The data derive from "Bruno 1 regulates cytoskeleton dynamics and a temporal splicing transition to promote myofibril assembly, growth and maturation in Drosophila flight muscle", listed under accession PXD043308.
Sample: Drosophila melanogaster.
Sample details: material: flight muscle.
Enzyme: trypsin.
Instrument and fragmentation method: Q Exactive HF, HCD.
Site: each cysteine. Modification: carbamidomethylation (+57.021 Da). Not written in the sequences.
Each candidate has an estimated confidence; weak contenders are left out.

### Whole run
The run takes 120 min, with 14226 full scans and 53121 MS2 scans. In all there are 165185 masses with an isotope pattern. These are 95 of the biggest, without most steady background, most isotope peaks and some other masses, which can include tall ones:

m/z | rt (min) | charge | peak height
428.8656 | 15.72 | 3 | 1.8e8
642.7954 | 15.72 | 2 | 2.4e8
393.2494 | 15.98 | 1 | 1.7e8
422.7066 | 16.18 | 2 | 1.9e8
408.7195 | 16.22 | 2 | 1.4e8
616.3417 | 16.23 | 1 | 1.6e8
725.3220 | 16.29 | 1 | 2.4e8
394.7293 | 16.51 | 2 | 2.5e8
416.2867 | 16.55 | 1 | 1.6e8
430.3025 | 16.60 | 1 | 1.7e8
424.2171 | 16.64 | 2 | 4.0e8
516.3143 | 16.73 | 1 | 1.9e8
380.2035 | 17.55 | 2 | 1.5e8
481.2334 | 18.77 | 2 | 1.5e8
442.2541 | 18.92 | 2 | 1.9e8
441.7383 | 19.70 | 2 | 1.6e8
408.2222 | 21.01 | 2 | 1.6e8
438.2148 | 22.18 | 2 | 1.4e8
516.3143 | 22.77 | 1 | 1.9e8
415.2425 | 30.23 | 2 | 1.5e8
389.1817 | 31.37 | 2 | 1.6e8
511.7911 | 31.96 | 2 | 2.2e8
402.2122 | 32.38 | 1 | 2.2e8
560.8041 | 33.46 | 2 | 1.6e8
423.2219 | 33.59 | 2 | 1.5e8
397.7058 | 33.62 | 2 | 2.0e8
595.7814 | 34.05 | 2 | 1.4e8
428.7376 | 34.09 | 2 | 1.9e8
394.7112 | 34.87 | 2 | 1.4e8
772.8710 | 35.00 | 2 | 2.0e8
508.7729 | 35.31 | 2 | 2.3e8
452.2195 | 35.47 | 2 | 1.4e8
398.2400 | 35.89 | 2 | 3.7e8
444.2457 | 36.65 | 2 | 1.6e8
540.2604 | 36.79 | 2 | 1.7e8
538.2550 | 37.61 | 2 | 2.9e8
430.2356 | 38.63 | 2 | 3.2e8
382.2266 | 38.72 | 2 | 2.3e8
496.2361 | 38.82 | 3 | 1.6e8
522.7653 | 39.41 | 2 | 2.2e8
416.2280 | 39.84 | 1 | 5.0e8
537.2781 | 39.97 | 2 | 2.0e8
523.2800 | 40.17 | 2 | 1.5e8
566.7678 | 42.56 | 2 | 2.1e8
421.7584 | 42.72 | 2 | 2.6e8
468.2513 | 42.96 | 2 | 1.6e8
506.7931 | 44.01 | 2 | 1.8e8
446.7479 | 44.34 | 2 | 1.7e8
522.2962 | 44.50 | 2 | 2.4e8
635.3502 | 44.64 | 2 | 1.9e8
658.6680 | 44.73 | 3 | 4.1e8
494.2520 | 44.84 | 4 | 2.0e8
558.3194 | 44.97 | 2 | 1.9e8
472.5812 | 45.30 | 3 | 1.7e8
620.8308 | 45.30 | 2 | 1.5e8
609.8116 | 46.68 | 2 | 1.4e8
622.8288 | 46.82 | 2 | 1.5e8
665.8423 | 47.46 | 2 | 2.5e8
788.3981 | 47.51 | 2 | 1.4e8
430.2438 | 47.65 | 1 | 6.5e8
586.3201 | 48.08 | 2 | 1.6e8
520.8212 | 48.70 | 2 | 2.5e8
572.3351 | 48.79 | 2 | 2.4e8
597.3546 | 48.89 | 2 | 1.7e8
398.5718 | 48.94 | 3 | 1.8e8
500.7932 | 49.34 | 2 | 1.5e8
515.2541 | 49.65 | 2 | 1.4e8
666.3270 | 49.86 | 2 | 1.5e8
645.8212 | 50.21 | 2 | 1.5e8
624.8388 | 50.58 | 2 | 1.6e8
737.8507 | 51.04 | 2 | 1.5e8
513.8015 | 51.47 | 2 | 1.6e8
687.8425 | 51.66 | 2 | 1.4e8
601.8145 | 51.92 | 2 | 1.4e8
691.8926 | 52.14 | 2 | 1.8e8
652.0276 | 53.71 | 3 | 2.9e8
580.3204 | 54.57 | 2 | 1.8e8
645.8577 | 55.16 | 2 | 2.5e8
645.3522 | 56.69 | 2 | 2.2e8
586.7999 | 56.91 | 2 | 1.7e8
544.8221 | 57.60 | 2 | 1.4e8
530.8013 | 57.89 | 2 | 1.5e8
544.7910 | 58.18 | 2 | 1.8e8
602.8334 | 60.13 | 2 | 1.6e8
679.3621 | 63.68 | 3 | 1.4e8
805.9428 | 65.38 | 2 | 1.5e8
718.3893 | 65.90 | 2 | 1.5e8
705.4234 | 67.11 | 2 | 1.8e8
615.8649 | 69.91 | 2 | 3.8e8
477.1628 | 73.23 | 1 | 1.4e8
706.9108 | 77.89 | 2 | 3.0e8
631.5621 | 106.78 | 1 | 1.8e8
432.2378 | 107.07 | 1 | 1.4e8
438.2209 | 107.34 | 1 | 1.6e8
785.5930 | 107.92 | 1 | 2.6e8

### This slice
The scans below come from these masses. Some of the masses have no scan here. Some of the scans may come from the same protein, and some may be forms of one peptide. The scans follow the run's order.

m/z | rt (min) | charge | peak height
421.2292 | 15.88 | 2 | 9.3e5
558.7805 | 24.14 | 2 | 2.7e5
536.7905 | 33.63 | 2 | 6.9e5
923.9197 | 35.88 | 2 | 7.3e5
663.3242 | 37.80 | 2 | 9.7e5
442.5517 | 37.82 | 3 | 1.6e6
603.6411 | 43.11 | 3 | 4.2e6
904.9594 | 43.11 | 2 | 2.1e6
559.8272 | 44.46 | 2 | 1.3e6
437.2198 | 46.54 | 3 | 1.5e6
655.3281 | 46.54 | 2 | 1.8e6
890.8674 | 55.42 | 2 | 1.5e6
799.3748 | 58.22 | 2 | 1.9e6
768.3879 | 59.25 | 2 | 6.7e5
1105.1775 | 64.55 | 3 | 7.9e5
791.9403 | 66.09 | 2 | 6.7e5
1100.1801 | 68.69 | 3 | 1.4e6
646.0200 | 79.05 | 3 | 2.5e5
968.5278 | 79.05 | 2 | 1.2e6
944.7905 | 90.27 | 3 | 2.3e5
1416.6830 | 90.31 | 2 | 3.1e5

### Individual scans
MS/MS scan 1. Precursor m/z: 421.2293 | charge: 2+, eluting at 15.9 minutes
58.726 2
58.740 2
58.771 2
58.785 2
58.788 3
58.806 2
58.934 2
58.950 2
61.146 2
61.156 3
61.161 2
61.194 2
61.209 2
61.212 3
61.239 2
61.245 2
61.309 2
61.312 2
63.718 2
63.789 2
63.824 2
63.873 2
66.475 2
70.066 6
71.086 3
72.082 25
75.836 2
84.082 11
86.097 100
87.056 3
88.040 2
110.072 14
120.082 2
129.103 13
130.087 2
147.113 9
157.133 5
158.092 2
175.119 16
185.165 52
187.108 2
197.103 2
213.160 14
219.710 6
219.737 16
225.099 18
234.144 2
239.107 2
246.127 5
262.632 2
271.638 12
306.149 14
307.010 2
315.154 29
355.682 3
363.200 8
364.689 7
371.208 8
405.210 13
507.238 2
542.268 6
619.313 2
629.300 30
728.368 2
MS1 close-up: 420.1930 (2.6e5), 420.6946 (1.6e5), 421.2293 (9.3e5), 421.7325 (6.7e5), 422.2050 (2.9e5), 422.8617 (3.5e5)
Marked peaks: 175.119 [y1 +R], 405.210 [y3 +TE], 542.268 [y4 +H], 271.638 [y4^2], 629.300 [y5 +S], 315.154 [y5^2], 728.368 [y6 +V], 364.689 [y6^2], 213.160 [b2 +IV], 158.092 [y1-NH3], 262.632 [y4-H2O^2], 306.149 [y5-H2O^2], 355.682 [y6-H2O^2], 185.165 [a2], 187.108 [internal-VS], 197.103 [internal-SH-CO], 225.099 [internal-SH], 72.082 [V immonium], 86.097 [L/I immonium], 110.072 [H immonium]
Potential peptides:
- IVSHTER (confidence 98%)
Source protein: Zinc-finger protein at 72D, isoform B (Zn72D, Q86BI3)

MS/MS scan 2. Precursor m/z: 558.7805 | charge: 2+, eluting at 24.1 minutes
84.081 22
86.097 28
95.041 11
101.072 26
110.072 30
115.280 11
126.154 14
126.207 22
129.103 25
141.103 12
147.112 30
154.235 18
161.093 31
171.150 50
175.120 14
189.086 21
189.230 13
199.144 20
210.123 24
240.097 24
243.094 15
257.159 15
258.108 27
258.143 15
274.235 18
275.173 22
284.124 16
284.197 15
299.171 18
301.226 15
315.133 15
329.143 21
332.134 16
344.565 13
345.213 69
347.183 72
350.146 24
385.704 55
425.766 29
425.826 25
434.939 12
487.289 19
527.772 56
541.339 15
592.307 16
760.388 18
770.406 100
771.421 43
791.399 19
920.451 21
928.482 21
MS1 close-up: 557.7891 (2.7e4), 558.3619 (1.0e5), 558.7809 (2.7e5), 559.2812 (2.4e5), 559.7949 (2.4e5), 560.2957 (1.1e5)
Marked peaks: 147.112 [y1 +K], 345.213 [y3 +PT], 487.289 [y5 +AA], 770.406 [y8 +PDA], 385.704 [y8^2], 928.482 [y10 +SA], 189.086 [b2 +TS], 129.103 [y1-H2O], 258.108 [b3-H2O], 329.143 [b4-H2O], 161.093 [a2], 284.124 [internal-APD], 84.081 [K-NH3 immonium]
Potential peptides:
- TSSAPDAAAPTK (confidence 90%)
Source protein: LD31448p (Dmel\CG8149, Q9VHC8)

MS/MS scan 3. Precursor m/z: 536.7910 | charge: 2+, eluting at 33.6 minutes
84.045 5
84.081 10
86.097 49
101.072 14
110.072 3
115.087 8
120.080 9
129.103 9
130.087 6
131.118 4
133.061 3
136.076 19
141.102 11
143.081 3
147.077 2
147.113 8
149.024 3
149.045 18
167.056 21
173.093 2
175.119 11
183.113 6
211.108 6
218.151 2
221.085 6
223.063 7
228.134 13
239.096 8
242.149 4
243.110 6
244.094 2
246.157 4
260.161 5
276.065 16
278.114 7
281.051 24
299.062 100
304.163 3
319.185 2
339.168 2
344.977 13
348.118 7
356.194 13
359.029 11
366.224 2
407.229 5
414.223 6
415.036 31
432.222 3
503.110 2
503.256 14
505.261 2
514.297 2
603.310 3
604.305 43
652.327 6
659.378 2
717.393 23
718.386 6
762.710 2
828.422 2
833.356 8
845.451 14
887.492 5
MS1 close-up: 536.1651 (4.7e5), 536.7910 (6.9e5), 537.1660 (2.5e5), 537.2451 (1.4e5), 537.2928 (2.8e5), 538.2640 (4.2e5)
Marked peaks: 175.119 [y1 +R], 304.163 [y2 +E], 432.222 [y3 +Q], 503.256 [y4 +A], 604.305 [y5 +T], 717.393 [y6 +L], 845.451 [y7 +Q], 228.134 [b2 +LN], 356.194 [b3 +Q], 828.422 [y7-NH3], 414.223 [y7-H2O^2], 211.108 [b2-NH3], 339.168 [b3-NH3], 84.045 [E-H2O immonium], 86.097 [L/I immonium], 101.072 [Q immonium]
Potential peptides:
- LNQLTAQER (confidence 99%)
Source protein: LD31448p (Dmel\CG8149, Q9VHC8)

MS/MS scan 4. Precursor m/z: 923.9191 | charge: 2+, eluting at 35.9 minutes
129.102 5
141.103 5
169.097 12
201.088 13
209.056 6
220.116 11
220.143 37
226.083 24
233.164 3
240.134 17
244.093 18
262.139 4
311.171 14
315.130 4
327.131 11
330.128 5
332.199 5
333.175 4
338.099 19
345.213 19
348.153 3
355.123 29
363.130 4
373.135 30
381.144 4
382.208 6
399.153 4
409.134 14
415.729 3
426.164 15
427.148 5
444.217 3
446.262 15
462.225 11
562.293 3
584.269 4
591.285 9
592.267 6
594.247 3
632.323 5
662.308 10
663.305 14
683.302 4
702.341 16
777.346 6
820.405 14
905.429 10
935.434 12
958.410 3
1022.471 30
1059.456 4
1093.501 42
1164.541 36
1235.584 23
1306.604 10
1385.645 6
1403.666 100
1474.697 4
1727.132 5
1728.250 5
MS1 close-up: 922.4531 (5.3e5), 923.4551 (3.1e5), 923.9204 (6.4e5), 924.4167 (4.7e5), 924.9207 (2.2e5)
Marked peaks: 345.213 [y3 +PTK], 446.262 [y4 +T], 632.323 [y6 +GE], 820.405 [y8 +ST], 935.434 [y9 +D], 1022.471 [y10 +S], 1093.501 [y11 +A], 1164.541 [y12 +A], 1235.584 [y13 +A], 1306.604 [y14 +A], 1403.666 [y15 +P], 702.341 [y15^2], 1474.697 [y16 +A], 244.093 [b2 +EN], 373.135 [b3 +E], 683.302 [b7], 129.102 [y1-H2O], 1385.645 [y15-H2O], 226.083 [b2-H2O], 355.123 [b3-H2O], 426.164 [b4-H2O], 427.148 [b4-NH3], 594.247 [b6-H2O], 141.103 [internal-AP-CO], 169.097 [internal-AP], 201.088 [internal-EA], 240.134 [internal-APA], 311.171 [internal-APAA], 315.130 [internal-NEA], 382.208 [internal-PAAAA]
Potential peptides:
- ENEAPAAAASDSTGETPTK (confidence 99%)
Source protein: LD31448p (Dmel\CG8149, Q9VHC8)

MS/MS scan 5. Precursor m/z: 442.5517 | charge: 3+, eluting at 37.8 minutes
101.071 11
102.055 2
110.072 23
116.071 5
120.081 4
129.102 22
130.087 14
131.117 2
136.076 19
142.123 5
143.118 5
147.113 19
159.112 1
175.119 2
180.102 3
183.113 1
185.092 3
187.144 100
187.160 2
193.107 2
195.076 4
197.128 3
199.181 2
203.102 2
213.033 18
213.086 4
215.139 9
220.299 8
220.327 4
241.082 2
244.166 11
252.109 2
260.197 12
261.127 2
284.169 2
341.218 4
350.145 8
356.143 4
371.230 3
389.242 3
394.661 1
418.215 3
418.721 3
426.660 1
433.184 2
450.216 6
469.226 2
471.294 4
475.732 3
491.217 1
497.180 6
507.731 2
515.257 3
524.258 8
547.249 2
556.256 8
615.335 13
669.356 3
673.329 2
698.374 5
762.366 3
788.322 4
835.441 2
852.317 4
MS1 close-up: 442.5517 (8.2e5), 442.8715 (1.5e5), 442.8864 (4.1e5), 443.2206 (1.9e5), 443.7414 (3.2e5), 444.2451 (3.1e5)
Marked peaks: 147.113 [y1 +K], 260.197 [y2 +L], 389.242 [y3 +E], 615.335 [y5 +PE], 762.366 [y6 +M(ox)], 450.216 [y7^2 +H], 507.731 [y8^2 +D], 556.256 [y9^2 +P], 215.139 [b2 +TL], 129.102 [y1-H2O], 130.087 [y1-NH3], 371.230 [y3-H2O], 698.374 [y6-CH4SO], 475.732 [y8-CH4SO^2], 524.258 [y9-CH4SO^2], 547.249 [y9-H2O^2], 197.128 [b2-H2O], 187.144 [a2], 185.092 [internal-PD-CO], 213.086 [internal-PD], 350.145 [internal-PDH], 356.143 [internal-PEE], 469.226 [internal-PEEL], 497.180 [internal-PDHM(ox)], 102.055 [E immonium], 110.072 [H immonium]
Potential peptides:
- TLPDHM(ox)PEELK (confidence 99%)
Source protein: FI04632p (nrv3, Q7JS69)

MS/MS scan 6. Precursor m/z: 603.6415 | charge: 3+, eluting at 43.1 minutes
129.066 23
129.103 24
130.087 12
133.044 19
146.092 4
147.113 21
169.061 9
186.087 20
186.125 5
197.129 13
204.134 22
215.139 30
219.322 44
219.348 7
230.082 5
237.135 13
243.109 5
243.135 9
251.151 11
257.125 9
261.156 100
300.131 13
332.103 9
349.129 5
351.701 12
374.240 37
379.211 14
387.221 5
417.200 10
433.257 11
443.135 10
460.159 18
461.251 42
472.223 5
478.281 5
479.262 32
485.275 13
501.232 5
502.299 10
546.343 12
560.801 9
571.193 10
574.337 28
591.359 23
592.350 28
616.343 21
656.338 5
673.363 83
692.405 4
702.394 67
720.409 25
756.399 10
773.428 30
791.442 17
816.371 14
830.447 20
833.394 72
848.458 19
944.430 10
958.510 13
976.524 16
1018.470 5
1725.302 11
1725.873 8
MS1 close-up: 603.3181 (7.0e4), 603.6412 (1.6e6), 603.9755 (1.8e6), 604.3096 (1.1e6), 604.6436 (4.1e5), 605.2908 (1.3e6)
Marked peaks: 147.113 [y1 +K], 204.134 [y2 +G], 261.156 [y3 +G], 374.240 [y4 +I], 502.299 [y5 +Q], 616.343 [y6 +N], 673.363 [y7 +G], 833.394 [y8 +C], 417.200 [y8^2], 1018.470 [y10 +GQ], 243.135 [b2 +EI], 479.262 [b4 +VH], 592.350 [b5 +I], 720.409 [b6 +Q], 791.442 [b7 +A], 848.458 [b8 +G], 976.524 [b9 +Q], 129.103 [y1-H2O], 130.087 [y1-NH3], 186.125 [y2-H2O], 485.275 [y5-NH3], 656.338 [y7-NH3], 816.371 [y8-NH3], 944.430 [y9-NH3], 501.232 [y10-NH3^2], 461.251 [b4-H2O], 574.337 [b5-H2O], 702.394 [b6-H2O], 351.701 [b6-H2O^2], 773.428 [b7-H2O], 387.221 [b7-H2O^2], 830.447 [b8-H2O], 958.510 [b9-H2O], 215.139 [a2], 692.405 [a6], 129.066 [internal-AG], 186.087 [internal-GQ], 237.135 [internal-VH], 243.109 [internal-NQ], 251.151 [internal-HI], 257.125 [internal-QAG], 300.131 [internal-GNQ], 332.103 [internal-CGN], 379.211 [internal-HIQ], 460.159 [internal-QCGN], 478.281 [internal-VHIQ], 133.044 [C(cam) immonium]
Potential peptides:
- EIVHIQAGQCGNQIGGK (confidence 99%)
Source protein: Tubulin beta-2 chain (betaTub85D, P61857)

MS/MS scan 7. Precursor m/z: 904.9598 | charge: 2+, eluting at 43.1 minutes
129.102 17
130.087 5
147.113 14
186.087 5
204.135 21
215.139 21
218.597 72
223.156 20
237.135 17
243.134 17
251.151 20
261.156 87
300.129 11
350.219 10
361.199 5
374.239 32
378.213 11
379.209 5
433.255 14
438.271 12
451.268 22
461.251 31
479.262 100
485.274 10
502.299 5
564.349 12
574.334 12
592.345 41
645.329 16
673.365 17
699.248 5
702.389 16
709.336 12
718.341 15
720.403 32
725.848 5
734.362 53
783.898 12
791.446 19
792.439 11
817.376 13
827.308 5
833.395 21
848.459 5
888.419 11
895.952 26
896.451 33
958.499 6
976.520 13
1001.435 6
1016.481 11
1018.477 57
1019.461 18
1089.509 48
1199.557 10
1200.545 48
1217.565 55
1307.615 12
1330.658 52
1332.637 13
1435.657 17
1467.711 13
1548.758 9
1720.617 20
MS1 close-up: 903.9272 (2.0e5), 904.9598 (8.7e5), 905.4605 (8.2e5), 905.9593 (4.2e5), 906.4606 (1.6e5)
Same neutral mass as scan 6, in a different charge state and at about the same time. Recurring here: that scan's y1, y2, y3, y4, y5, y7, y8 and y10.
Marked peaks: 147.113 [y1 +K], 204.135 [y2 +G], 261.156 [y3 +G], 374.239 [y4 +I], 502.299 [y5 +Q], 673.365 [y7 +GN], 833.395 [y8 +C], 1018.477 [y10 +GQ], 1089.509 [y11 +A], 1217.565 [y12 +Q], 1330.658 [y13 +I], 1467.711 [y14 +H], 734.362 [y14^2], 783.898 [y15^2 +V], 243.134 [b2 +EI], 479.262 [b4 +VH], 592.345 [b5 +I], 720.403 [b6 +Q], 791.446 [b7 +A], 848.459 [b8 +G], 976.520 [b9 +Q], 1307.615 [b12 +CGN], 718.341 [b13^2 +Q], 1548.758 [b14 +I], 129.102 [y1-H2O], 130.087 [y1-NH3], 485.274 [y5-NH3], 1200.545 [y12-NH3], 725.848 [y14-NH3^2], 461.251 [b4-H2O], 574.334 [b5-H2O], 702.389 [b6-H2O], 709.336 [b13-H2O^2], 215.139 [a2], 451.268 [a4], 564.349 [a5], 895.952 [precursor-H2O^2], 896.451 [precursor-NH3^2], 186.087 [internal-GQ], 223.156 [internal-HI-CO], 237.135 [internal-VH], 251.151 [internal-HI], 300.129 [internal-GNQ], 350.219 [internal-IVH], 379.209 [internal-HIQ]
Potential peptides:
- EIVHIQAGQCGNQIGGK (confidence 99%)
Source protein: Tubulin beta-2 chain (betaTub85D, P61857)

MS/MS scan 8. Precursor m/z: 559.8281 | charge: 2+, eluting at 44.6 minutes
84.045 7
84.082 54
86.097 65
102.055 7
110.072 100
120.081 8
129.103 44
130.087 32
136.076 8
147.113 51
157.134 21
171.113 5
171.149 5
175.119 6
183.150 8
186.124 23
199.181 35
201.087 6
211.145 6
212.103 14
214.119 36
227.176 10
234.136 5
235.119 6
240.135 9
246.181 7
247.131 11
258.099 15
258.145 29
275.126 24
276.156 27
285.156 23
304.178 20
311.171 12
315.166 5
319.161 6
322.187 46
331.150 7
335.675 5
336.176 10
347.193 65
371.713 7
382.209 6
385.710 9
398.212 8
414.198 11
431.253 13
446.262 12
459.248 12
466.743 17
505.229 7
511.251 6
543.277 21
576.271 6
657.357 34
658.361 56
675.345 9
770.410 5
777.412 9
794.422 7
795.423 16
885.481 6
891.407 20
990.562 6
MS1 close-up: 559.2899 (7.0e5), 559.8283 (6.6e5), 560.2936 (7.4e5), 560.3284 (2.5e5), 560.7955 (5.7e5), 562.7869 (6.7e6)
Marked peaks: 147.113 [y1 +K], 246.181 [y2 +V], 990.562 [y8], 129.103 [y1-H2O], 130.087 [y1-NH3], 84.045 [E-H2O immonium], 84.082 [K-NH3 immonium], 86.097 [L/I immonium], 102.055 [E immonium], 136.076 [Y immonium]
Potential peptides:
- KPELLYEVK (confidence 40%)
- KEPLLYEVK (confidence 25%)
- KGEIVNRFR (confidence 5%)
- anything else (confidence 30%)
Source protein: 6-pyruvoyl tetrahydrobiopterin synthase (pr, P48611), if the peptide is right

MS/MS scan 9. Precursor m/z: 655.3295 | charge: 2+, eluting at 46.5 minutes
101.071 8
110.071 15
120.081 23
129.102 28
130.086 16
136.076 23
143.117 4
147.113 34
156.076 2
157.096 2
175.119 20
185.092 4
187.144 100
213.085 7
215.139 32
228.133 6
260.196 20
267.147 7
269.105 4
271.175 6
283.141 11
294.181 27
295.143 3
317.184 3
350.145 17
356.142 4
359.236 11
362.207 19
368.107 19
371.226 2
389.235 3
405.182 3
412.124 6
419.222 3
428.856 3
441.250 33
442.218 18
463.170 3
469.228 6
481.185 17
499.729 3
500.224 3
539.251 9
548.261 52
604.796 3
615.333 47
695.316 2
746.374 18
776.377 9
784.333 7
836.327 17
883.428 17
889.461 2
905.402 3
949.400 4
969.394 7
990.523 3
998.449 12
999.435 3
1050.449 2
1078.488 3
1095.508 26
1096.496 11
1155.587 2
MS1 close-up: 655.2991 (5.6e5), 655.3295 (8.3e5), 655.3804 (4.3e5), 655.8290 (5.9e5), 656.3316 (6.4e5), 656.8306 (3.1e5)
Compared with scan 5, this peptide measures about 15.99 Da lighter. Recurring here: that scan's b2, y1, y2, y3 and y5. Moved by the same mass, divided by the ion's charge: scan 5's y6 to 746.374, y7^2 to 442.218, y8^2 to 499.729, y9^2 to 548.261.
Marked peaks: 147.113 [y1 +K], 260.196 [y2 +L], 389.235 [y3 +E], 615.333 [y5 +PE], 746.374 [y6 +M], 883.428 [y7 +H], 442.218 [y7^2], 998.449 [y8 +D], 499.729 [y8^2], 1095.508 [y9 +P], 548.261 [y9^2], 604.796 [y10^2 +L], 215.139 [b2 +TL], 695.316 [b6], 1050.449 [b9 +PEE], 129.102 [y1-H2O], 130.086 [y1-NH3], 371.226 [y3-H2O], 1078.488 [y9-NH3], 539.251 [y9-H2O^2], 294.181 [b3-H2O], 187.144 [a2], 185.092 [internal-PD-CO], 213.085 [internal-PD], 269.105 [internal-HM], 350.145 [internal-PDH], 356.142 [internal-PEE], 469.228 [internal-PEEL], 481.185 [internal-PDHM], 110.071 [H immonium]
Potential peptides:
- TLPDHMPEELK (confidence 99%)
Source protein: FI04632p (nrv3, Q7JS69)

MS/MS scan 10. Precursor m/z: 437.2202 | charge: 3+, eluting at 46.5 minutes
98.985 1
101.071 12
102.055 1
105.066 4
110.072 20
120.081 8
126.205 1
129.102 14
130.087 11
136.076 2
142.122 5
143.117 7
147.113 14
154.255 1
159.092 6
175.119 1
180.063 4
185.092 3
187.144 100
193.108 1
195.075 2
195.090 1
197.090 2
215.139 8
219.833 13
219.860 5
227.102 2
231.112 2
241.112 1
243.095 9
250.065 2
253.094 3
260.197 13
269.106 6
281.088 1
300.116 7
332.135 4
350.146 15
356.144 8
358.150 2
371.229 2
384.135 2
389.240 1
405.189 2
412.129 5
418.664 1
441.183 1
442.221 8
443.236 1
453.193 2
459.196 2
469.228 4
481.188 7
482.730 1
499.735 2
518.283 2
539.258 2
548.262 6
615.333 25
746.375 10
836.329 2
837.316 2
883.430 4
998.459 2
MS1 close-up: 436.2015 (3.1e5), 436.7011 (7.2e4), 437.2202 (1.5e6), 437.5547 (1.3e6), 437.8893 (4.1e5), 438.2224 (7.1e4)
The same neutral mass as scan 9, at another charge and at about the same time. The peaks in common include that scan's y3, y5, y6, y7, y7^2, y8, y8^2 and y9^2.
Marked peaks: 147.113 [y1 +K], 260.197 [y2 +L], 389.240 [y3 +E], 518.283 [y4 +E], 615.333 [y5 +P], 746.375 [y6 +M], 883.430 [y7 +H], 442.221 [y7^2], 998.459 [y8 +D], 499.735 [y8^2], 548.262 [y9^2 +P], 215.139 [b2 +TL], 129.102 [y1-H2O], 130.087 [y1-NH3], 371.229 [y3-H2O], 539.258 [y9-H2O^2], 187.144 [a2], 227.102 [internal-PE], 241.112 [internal-HM-CO], 253.094 [internal-DH], 269.106 [internal-HM], 350.146 [internal-PDH], 356.144 [internal-PEE], 384.135 [internal-DHM], 469.228 [internal-PEEL], 481.188 [internal-PDHM], 102.055 [E immonium], 110.072 [H immonium]
Potential peptides:
- TLPDHMPEELK (confidence 99%)
Source protein: FI04632p (nrv3, Q7JS69)

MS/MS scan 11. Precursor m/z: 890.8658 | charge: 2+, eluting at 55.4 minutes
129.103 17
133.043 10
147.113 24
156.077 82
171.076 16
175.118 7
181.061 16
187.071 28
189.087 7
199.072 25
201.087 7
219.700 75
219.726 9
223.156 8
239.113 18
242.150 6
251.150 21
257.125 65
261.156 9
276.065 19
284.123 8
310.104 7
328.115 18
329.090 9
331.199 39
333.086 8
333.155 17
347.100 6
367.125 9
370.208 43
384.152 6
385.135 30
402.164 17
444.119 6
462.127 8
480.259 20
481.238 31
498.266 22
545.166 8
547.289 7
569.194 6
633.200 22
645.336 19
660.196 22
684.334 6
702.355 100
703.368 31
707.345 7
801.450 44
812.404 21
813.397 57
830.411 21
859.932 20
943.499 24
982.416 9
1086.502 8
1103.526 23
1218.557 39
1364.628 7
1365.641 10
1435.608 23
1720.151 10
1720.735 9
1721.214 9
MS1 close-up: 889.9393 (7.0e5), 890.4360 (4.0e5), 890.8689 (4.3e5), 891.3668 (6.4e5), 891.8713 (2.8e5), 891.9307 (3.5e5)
Marked peaks: 156.077 [y1 +H], 257.125 [y2 +T], 370.208 [y3 +L], 498.266 [y4 +Q], 645.336 [y5 +F], 702.355 [y6 +G], 830.411 [y7 +Q], 943.499 [y8 +L], 1103.526 [y9 +C], 1218.557 [y10 +D], 1435.608 [y12 +GC], 239.113 [y2-H2O], 480.259 [y4-H2O], 481.238 [y4-NH3], 812.404 [y7-H2O], 1086.502 [y9-NH3], 199.072 [b2-H2O], 328.115 [b3-H2O], 385.135 [b4-H2O], 545.166 [b5-H2O], 660.196 [b6-H2O], 189.087 [a2], 187.071 [internal-EG], 242.150 [internal-LQ], 276.065 [internal-CD], 329.090 [internal-EGC-H2O], 333.086 [internal-GCD], 333.155 [internal-QGF], 347.100 [internal-EGC], 462.127 [internal-EGCD], 133.043 [C(cam) immonium]
Potential peptides:
- ESEGCDCLQGFQLTH (confidence 99%)
Source protein: Tubulin beta-2 chain (betaTub85D, P61857)

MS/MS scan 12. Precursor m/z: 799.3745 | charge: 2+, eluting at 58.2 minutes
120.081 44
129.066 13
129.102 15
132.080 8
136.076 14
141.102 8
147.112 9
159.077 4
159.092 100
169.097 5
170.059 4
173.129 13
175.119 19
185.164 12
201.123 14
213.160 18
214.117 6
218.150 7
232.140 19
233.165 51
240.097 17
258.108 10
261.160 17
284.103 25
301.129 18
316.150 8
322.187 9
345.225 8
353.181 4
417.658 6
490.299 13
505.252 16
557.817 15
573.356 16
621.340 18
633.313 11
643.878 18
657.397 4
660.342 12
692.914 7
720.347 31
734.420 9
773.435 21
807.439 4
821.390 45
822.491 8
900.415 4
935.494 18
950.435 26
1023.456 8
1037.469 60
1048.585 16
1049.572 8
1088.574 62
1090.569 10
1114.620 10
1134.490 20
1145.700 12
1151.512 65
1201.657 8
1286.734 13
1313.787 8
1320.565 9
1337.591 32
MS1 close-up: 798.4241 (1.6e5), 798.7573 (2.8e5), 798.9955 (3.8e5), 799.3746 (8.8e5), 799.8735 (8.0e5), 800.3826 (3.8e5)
Marked peaks: 175.119 [y1 +R], 232.140 [y2 +G], 345.225 [y3 +L], 505.252 [y4 +C], 633.313 [y5 +Q], 720.347 [y6 +S], 821.390 [y7 +T], 950.435 [y8 +E], 1037.469 [y9 +S], 1151.512 [y10 +N], 1337.591 [y11 +W], 261.160 [b2 +FL], 1134.490 [y10-NH3], 1320.565 [y11-NH3], 233.165 [a2], 301.129 [internal-WN], 120.081 [F immonium], 159.092 [W immonium]
Potential peptides:
- FLWNSETSQCLGR (confidence 99%)
Source protein: FI04632p (nrv3, Q7JS69)

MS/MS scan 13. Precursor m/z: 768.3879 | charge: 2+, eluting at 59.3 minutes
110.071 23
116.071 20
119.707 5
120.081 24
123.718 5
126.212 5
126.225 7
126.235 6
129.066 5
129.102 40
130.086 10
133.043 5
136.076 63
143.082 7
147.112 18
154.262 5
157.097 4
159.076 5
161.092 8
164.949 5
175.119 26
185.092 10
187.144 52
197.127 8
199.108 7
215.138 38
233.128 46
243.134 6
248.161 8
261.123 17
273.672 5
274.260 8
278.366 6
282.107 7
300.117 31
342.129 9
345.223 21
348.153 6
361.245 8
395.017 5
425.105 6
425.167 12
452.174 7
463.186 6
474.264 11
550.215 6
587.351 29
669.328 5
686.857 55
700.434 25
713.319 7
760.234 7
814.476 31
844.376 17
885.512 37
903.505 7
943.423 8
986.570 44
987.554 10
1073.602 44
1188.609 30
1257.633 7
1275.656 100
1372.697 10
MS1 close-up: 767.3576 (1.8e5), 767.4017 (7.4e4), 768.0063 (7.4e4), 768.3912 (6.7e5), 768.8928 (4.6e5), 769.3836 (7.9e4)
Marked peaks: 175.119 [y1 +R], 345.223 [y3 +AV], 474.264 [y4 +E], 587.351 [y5 +L], 700.434 [y6 +L], 814.476 [y7 +N], 885.512 [y8 +A], 986.570 [y9 +T], 1073.602 [y10 +S], 1188.609 [y11 +D], 1275.656 [y12 +S], 1372.697 [y13 +P], 686.857 [y13^2], 261.123 [b2 +YP], 348.153 [b3 +S], 463.186 [b4 +D], 550.215 [b5 +S], 1257.633 [y12-H2O], 233.128 [a2], 157.097 [internal-PS-CO], 185.092 [internal-PS], 215.138 [internal-LE-CO], 243.134 [internal-LE], 282.107 [internal-PSD-H2O], 300.117 [internal-PSD], 136.076 [Y immonium]
Potential peptides:
- YPSDSTANLLEAVR (confidence 99%)
Source protein: Mevalonate kinase (Mvk, Q7K2V9)

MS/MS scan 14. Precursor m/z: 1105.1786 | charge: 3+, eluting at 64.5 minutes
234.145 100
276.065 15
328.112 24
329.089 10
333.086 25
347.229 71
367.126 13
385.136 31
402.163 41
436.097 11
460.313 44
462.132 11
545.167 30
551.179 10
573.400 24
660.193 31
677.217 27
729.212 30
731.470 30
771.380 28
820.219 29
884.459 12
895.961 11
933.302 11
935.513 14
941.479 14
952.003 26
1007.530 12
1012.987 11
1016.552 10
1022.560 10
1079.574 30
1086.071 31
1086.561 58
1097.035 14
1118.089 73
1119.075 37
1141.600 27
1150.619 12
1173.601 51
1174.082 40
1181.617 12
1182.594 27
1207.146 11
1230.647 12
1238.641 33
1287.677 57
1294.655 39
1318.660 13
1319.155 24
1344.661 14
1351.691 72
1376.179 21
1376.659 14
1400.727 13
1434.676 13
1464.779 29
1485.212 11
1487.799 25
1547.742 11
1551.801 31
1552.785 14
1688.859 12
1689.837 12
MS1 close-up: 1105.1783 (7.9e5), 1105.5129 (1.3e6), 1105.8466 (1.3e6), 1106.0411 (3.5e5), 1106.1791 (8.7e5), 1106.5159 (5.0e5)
Marked peaks: 234.145 [y2 +SK], 347.229 [y3 +I], 460.313 [y4 +L], 573.400 [y5 +L], 731.470 [y7 +GT], 935.513 [y9 +GM(ox)], 1022.560 [y10 +S], 1079.574 [y11 +G], 1294.655 [y14 +GGT], 1351.691 [y15 +G], 1464.779 [y16 +L], 1551.801 [y17 +S], 1688.859 [y18 +H], 952.003 [y20^2 +LT], 1118.089 [y23^2 +GFQ], 1238.641 [y25^2 +LQ], 1318.660 [y26^2 +C], 1376.179 [y27^2 +D], 1487.799 [y17-CH4SO], 1007.530 [y21-NH3^2], 1086.071 [y23-CH4SO^2], 1173.601 [y24-NH3^2], 328.112 [b3-H2O], 385.136 [b4-H2O], 545.167 [b5-H2O], 660.193 [b6-H2O], 820.219 [b7-H2O], 933.302 [b8-H2O], 276.065 [internal-CD], 333.086 [internal-GCD], 436.097 [internal-CDC], 462.132 [internal-EGCD], 1319.155 [y26^2 iso1]
Potential peptides:
- ESEGCDCLQGFQLTHSLGGGTGSGM(ox)GTLLISK (confidence 99%)
Source protein: Tubulin beta-2 chain (betaTub85D, P61857)

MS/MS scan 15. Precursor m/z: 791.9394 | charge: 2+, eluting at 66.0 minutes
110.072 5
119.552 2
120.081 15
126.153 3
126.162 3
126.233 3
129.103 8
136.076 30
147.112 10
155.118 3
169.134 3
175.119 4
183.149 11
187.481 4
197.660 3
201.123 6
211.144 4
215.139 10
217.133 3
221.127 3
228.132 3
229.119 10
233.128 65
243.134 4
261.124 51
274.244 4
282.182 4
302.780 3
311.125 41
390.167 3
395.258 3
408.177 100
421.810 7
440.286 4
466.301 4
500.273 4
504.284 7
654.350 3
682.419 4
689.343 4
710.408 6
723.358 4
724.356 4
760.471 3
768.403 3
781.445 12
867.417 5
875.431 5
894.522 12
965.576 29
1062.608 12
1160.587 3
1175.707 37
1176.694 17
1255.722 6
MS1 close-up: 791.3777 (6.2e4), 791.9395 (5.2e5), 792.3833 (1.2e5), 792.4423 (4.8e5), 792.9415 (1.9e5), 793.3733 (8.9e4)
Marked peaks: 311.125 [y2 +YE], 408.177 [y3 +P], 689.343 [y6 +API], 500.273 [b4], 710.408 [b6 +PI], 781.445 [b7 +A], 894.522 [b8 +L], 965.576 [b9 +A], 1062.608 [b10 +P], 1175.707 [b11 +I], 390.167 [y3-H2O], 1255.722 [b12-NH3], 183.149 [internal-PI-CO], 211.144 [internal-PI], 215.139 [internal-LE-CO], 233.128 [internal-PY-CO], 243.134 [internal-LE], 261.124 [internal-PY], 282.182 [internal-PIA], 466.301 [internal-PIALA], 136.076 [Y immonium]
Potential peptides:
- KLEEPIALAPIPYE (confidence 99%)
Source protein: Large ribosomal subunit protein eL21 (RpL21, Q9V9M7)

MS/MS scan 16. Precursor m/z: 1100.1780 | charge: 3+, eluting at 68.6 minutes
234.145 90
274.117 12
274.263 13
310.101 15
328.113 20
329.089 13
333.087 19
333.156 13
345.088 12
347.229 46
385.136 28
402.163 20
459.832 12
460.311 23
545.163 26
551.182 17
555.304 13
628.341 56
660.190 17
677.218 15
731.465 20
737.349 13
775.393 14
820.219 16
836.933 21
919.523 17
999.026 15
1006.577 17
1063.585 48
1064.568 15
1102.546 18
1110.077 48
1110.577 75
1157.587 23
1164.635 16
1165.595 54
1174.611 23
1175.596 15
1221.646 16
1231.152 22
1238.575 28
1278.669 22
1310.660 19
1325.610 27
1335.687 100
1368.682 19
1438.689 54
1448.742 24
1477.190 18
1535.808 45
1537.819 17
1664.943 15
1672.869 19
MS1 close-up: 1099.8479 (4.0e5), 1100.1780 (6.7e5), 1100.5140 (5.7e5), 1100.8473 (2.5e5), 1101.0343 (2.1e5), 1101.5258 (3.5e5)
Marked peaks: 234.145 [y2 +SK], 347.229 [y3 +I], 460.311 [y4 +L], 731.465 [y7 +GTL], 919.523 [y9 +GM], 1063.585 [y11 +GS], 1164.635 [y12 +T], 1221.646 [y13 +G], 1278.669 [y14 +G], 1335.687 [y15 +G], 1535.808 [y17 +SL], 1672.869 [y18 +H], 836.933 [y18^2], 1110.077 [y23^2], 1310.660 [y26^2 +CLQ], 999.026 [y21-H2O^2], 1165.595 [y24-NH3^2], 328.113 [b3-H2O], 385.136 [b4-H2O], 545.163 [b5-H2O], 660.190 [b6-H2O], 820.219 [b7-H2O], 333.087 [internal-GCD], 333.156 [internal-QGF], 1110.577 [y23^2 iso1]
Potential peptides:
- ESEGCDCLQGFQLTHSLGGGTGSGMGTLLISK picked at isotope +1 (confidence 40%)
- ESEGCDCLQ(deam)GFQLTHSLGGGTGSGMGTLLISK (confidence 35%)
- ESEGCDCLQGFQ(deam)LTHSLGGGTGSGMGTLLISK (confidence 15%)
Source protein: Tubulin beta-2 chain (betaTub85D, P61857)

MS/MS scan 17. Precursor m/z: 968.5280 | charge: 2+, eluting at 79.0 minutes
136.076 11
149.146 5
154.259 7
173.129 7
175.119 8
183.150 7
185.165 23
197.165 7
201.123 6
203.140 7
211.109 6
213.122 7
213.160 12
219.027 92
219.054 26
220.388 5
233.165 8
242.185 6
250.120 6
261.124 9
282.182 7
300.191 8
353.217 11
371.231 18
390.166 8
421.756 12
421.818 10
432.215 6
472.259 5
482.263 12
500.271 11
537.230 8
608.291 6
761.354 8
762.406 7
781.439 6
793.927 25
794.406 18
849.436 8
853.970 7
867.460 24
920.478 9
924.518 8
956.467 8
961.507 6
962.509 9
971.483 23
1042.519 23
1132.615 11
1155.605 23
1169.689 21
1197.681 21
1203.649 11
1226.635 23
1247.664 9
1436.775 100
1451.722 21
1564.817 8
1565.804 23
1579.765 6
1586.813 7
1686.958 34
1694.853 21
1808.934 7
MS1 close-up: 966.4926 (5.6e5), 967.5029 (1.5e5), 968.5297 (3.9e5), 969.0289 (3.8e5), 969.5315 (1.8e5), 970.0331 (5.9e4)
Compared with scan 15, the neutral mass is about 353.18 Da heavier. Recurring here: that scan's b4 and b7. Shifted by that mass: scan 15's y3 to 761.354 (y6 here), y6 to 1042.519 (y9 here).
Marked peaks: 203.140 [y2 +IA], 761.354 [y6], 971.483 [y8 +PI], 1042.519 [y9 +A], 1155.605 [y10 +L], 1226.635 [y11 +A], 1436.775 [y13 +PI], 1565.804 [y14 +E], 1694.853 [y15 +E], 242.185 [b2 +KL], 371.231 [b3 +E], 500.271 [b4 +E], 781.439 [b7 +PIA], 1586.813 [b14], 793.927 [b14^2], 867.460 [b15^2 +F], 353.217 [b3-H2O], 482.263 [b4-H2O], 261.124 [internal-PY], 282.182 [internal-PIA], 136.076 [Y immonium]
Potential peptides:
- KLEEPIALAPIPYEFIA and a sodium ion in place of a proton (+21.982 Da), position not fixed by the fragments (confidence 90%)
Source protein: Large ribosomal subunit protein eL21 (RpL21, Q9V9M7)

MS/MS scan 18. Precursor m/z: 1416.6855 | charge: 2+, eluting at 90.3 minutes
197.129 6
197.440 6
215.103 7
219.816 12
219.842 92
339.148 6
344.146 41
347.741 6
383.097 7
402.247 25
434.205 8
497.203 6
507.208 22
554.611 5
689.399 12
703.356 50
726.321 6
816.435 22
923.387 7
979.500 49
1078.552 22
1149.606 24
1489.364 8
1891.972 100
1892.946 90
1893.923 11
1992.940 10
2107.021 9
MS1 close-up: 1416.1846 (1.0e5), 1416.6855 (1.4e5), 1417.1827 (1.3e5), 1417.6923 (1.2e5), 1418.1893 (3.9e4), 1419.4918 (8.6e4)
Marked peaks: 402.247 [y3 +NIR], 703.356 [y5 +WD], 816.435 [y6 +I], 979.500 [y7 +Y], 1078.552 [y8 +V], 1149.606 [y9 +A], 1891.972 [y16], 2107.021 [y18 +NT], 215.103 [b2 +DV], 344.146 [b3 +E], 507.208 [b4 +Y], 923.387 [b8-NH3], 434.205 [internal-FANT]
Potential peptides:
- DVEYFANTPSTTENLAVYIWDNIR picked at isotope +1 (confidence 85%)
- anything else (confidence 15%)
Source protein: 6-pyruvoyl tetrahydrobiopterin synthase (pr, P48611)

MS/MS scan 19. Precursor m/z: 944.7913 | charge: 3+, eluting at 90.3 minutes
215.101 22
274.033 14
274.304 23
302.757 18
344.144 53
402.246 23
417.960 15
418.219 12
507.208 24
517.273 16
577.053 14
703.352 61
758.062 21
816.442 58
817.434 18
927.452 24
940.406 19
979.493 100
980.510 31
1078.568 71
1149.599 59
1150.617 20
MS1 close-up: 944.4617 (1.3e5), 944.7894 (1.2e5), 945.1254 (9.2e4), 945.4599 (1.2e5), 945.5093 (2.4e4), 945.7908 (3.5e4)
Marked peaks: 402.246 [y3 +NIR], 517.273 [y4 +D], 703.352 [y5 +W], 816.442 [y6 +I], 979.493 [y7 +Y], 1078.568 [y8 +V], 1149.599 [y9 +A], 215.101 [b2 +DV], 344.144 [b3 +E], 507.208 [b4 +Y], 940.406 [b8]
Potential peptides:
- DVEYFANTPSTTENLAVYIWDNIR picked at isotope +1 (confidence 90%)
Source protein: 6-pyruvoyl tetrahydrobiopterin synthase (pr, P48611)

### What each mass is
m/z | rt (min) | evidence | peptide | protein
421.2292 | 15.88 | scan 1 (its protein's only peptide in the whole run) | IVSHTER | Zn72D (rests on one peptide)
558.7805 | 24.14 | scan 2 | TSSAPDAAAPTK | LD31448p (Q9VHC8)
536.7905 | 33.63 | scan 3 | LNQLTAQER | LD31448p (Q9VHC8)
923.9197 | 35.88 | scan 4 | ENEAPAAAASDSTGETPTK | LD31448p (Q9VHC8)
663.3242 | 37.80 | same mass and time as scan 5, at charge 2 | TLPDHM(ox)PEELK | nrv3
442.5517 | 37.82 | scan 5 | TLPDHM(ox)PEELK | nrv3
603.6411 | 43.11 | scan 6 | EIVHIQAGQCGNQIGGK | betaTub85D
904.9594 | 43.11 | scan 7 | EIVHIQAGQCGNQIGGK | betaTub85D
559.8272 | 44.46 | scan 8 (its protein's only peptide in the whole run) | KPELLYEVK (only a guess) | pr, if the peptide is right (rests on one peptide)
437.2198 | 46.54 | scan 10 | TLPDHMPEELK | nrv3
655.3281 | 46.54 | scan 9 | TLPDHMPEELK | nrv3
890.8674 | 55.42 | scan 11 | ESEGCDCLQGFQLTH | betaTub85D
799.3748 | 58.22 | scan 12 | FLWNSETSQCLGR | nrv3
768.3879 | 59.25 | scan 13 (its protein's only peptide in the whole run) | YPSDSTANLLEAVR | Mvk (rests on one peptide)
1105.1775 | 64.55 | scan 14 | ESEGCDCLQGFQLTHSLGGGTGSGM(ox)GTLLISK | betaTub85D
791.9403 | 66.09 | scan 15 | KLEEPIALAPIPYE | RpL21
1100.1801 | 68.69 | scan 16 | ESEGCDCLQGFQLTHSLGGGTGSGMGTLLISK picked at isotope +1 (modification uncertain) | betaTub85D
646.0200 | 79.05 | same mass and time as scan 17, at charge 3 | KLEEPIALAPIPYEFIA with a sodium ion in place of a proton (+21.982 Da); the site is not settled | RpL21
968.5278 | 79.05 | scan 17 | KLEEPIALAPIPYEFIA plus a sodium ion in place of a proton (+21.982 Da), site not determined | RpL21
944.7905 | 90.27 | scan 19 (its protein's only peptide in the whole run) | DVEYFANTPSTTENLAVYIWDNIR picked at isotope +1 | pr (rests on one peptide)
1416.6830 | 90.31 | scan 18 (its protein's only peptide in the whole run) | DVEYFANTPSTTENLAVYIWDNIR picked at isotope +1 | pr (rests on one peptide)

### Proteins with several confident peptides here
- Scans 2, 3 and 4: 3 peptides of LD31448p (Dmel\CG8149, Q9VHC8). These scans cover residues 102-113, 139-157 and 179-187 of its 308 residues.
- Scans 5, 9, 10 and 12: 2 peptides of FI04632p (nrv3, Q7JS69). These scans cover residues 25-37 and 199-209 of its 311 residues.
- Scans 6, 7, 11, 14 and 16: 3 peptides of Tubulin beta-2 chain (betaTub85D, P61857). These scans cover residues 3-19 and 123-154 of its 446 residues.
- Scans 15 and 17: 2 peptides of Large ribosomal subunit protein eL21 (RpL21, Q9V9M7). These scans cover residues 143-159 of its 159 residues.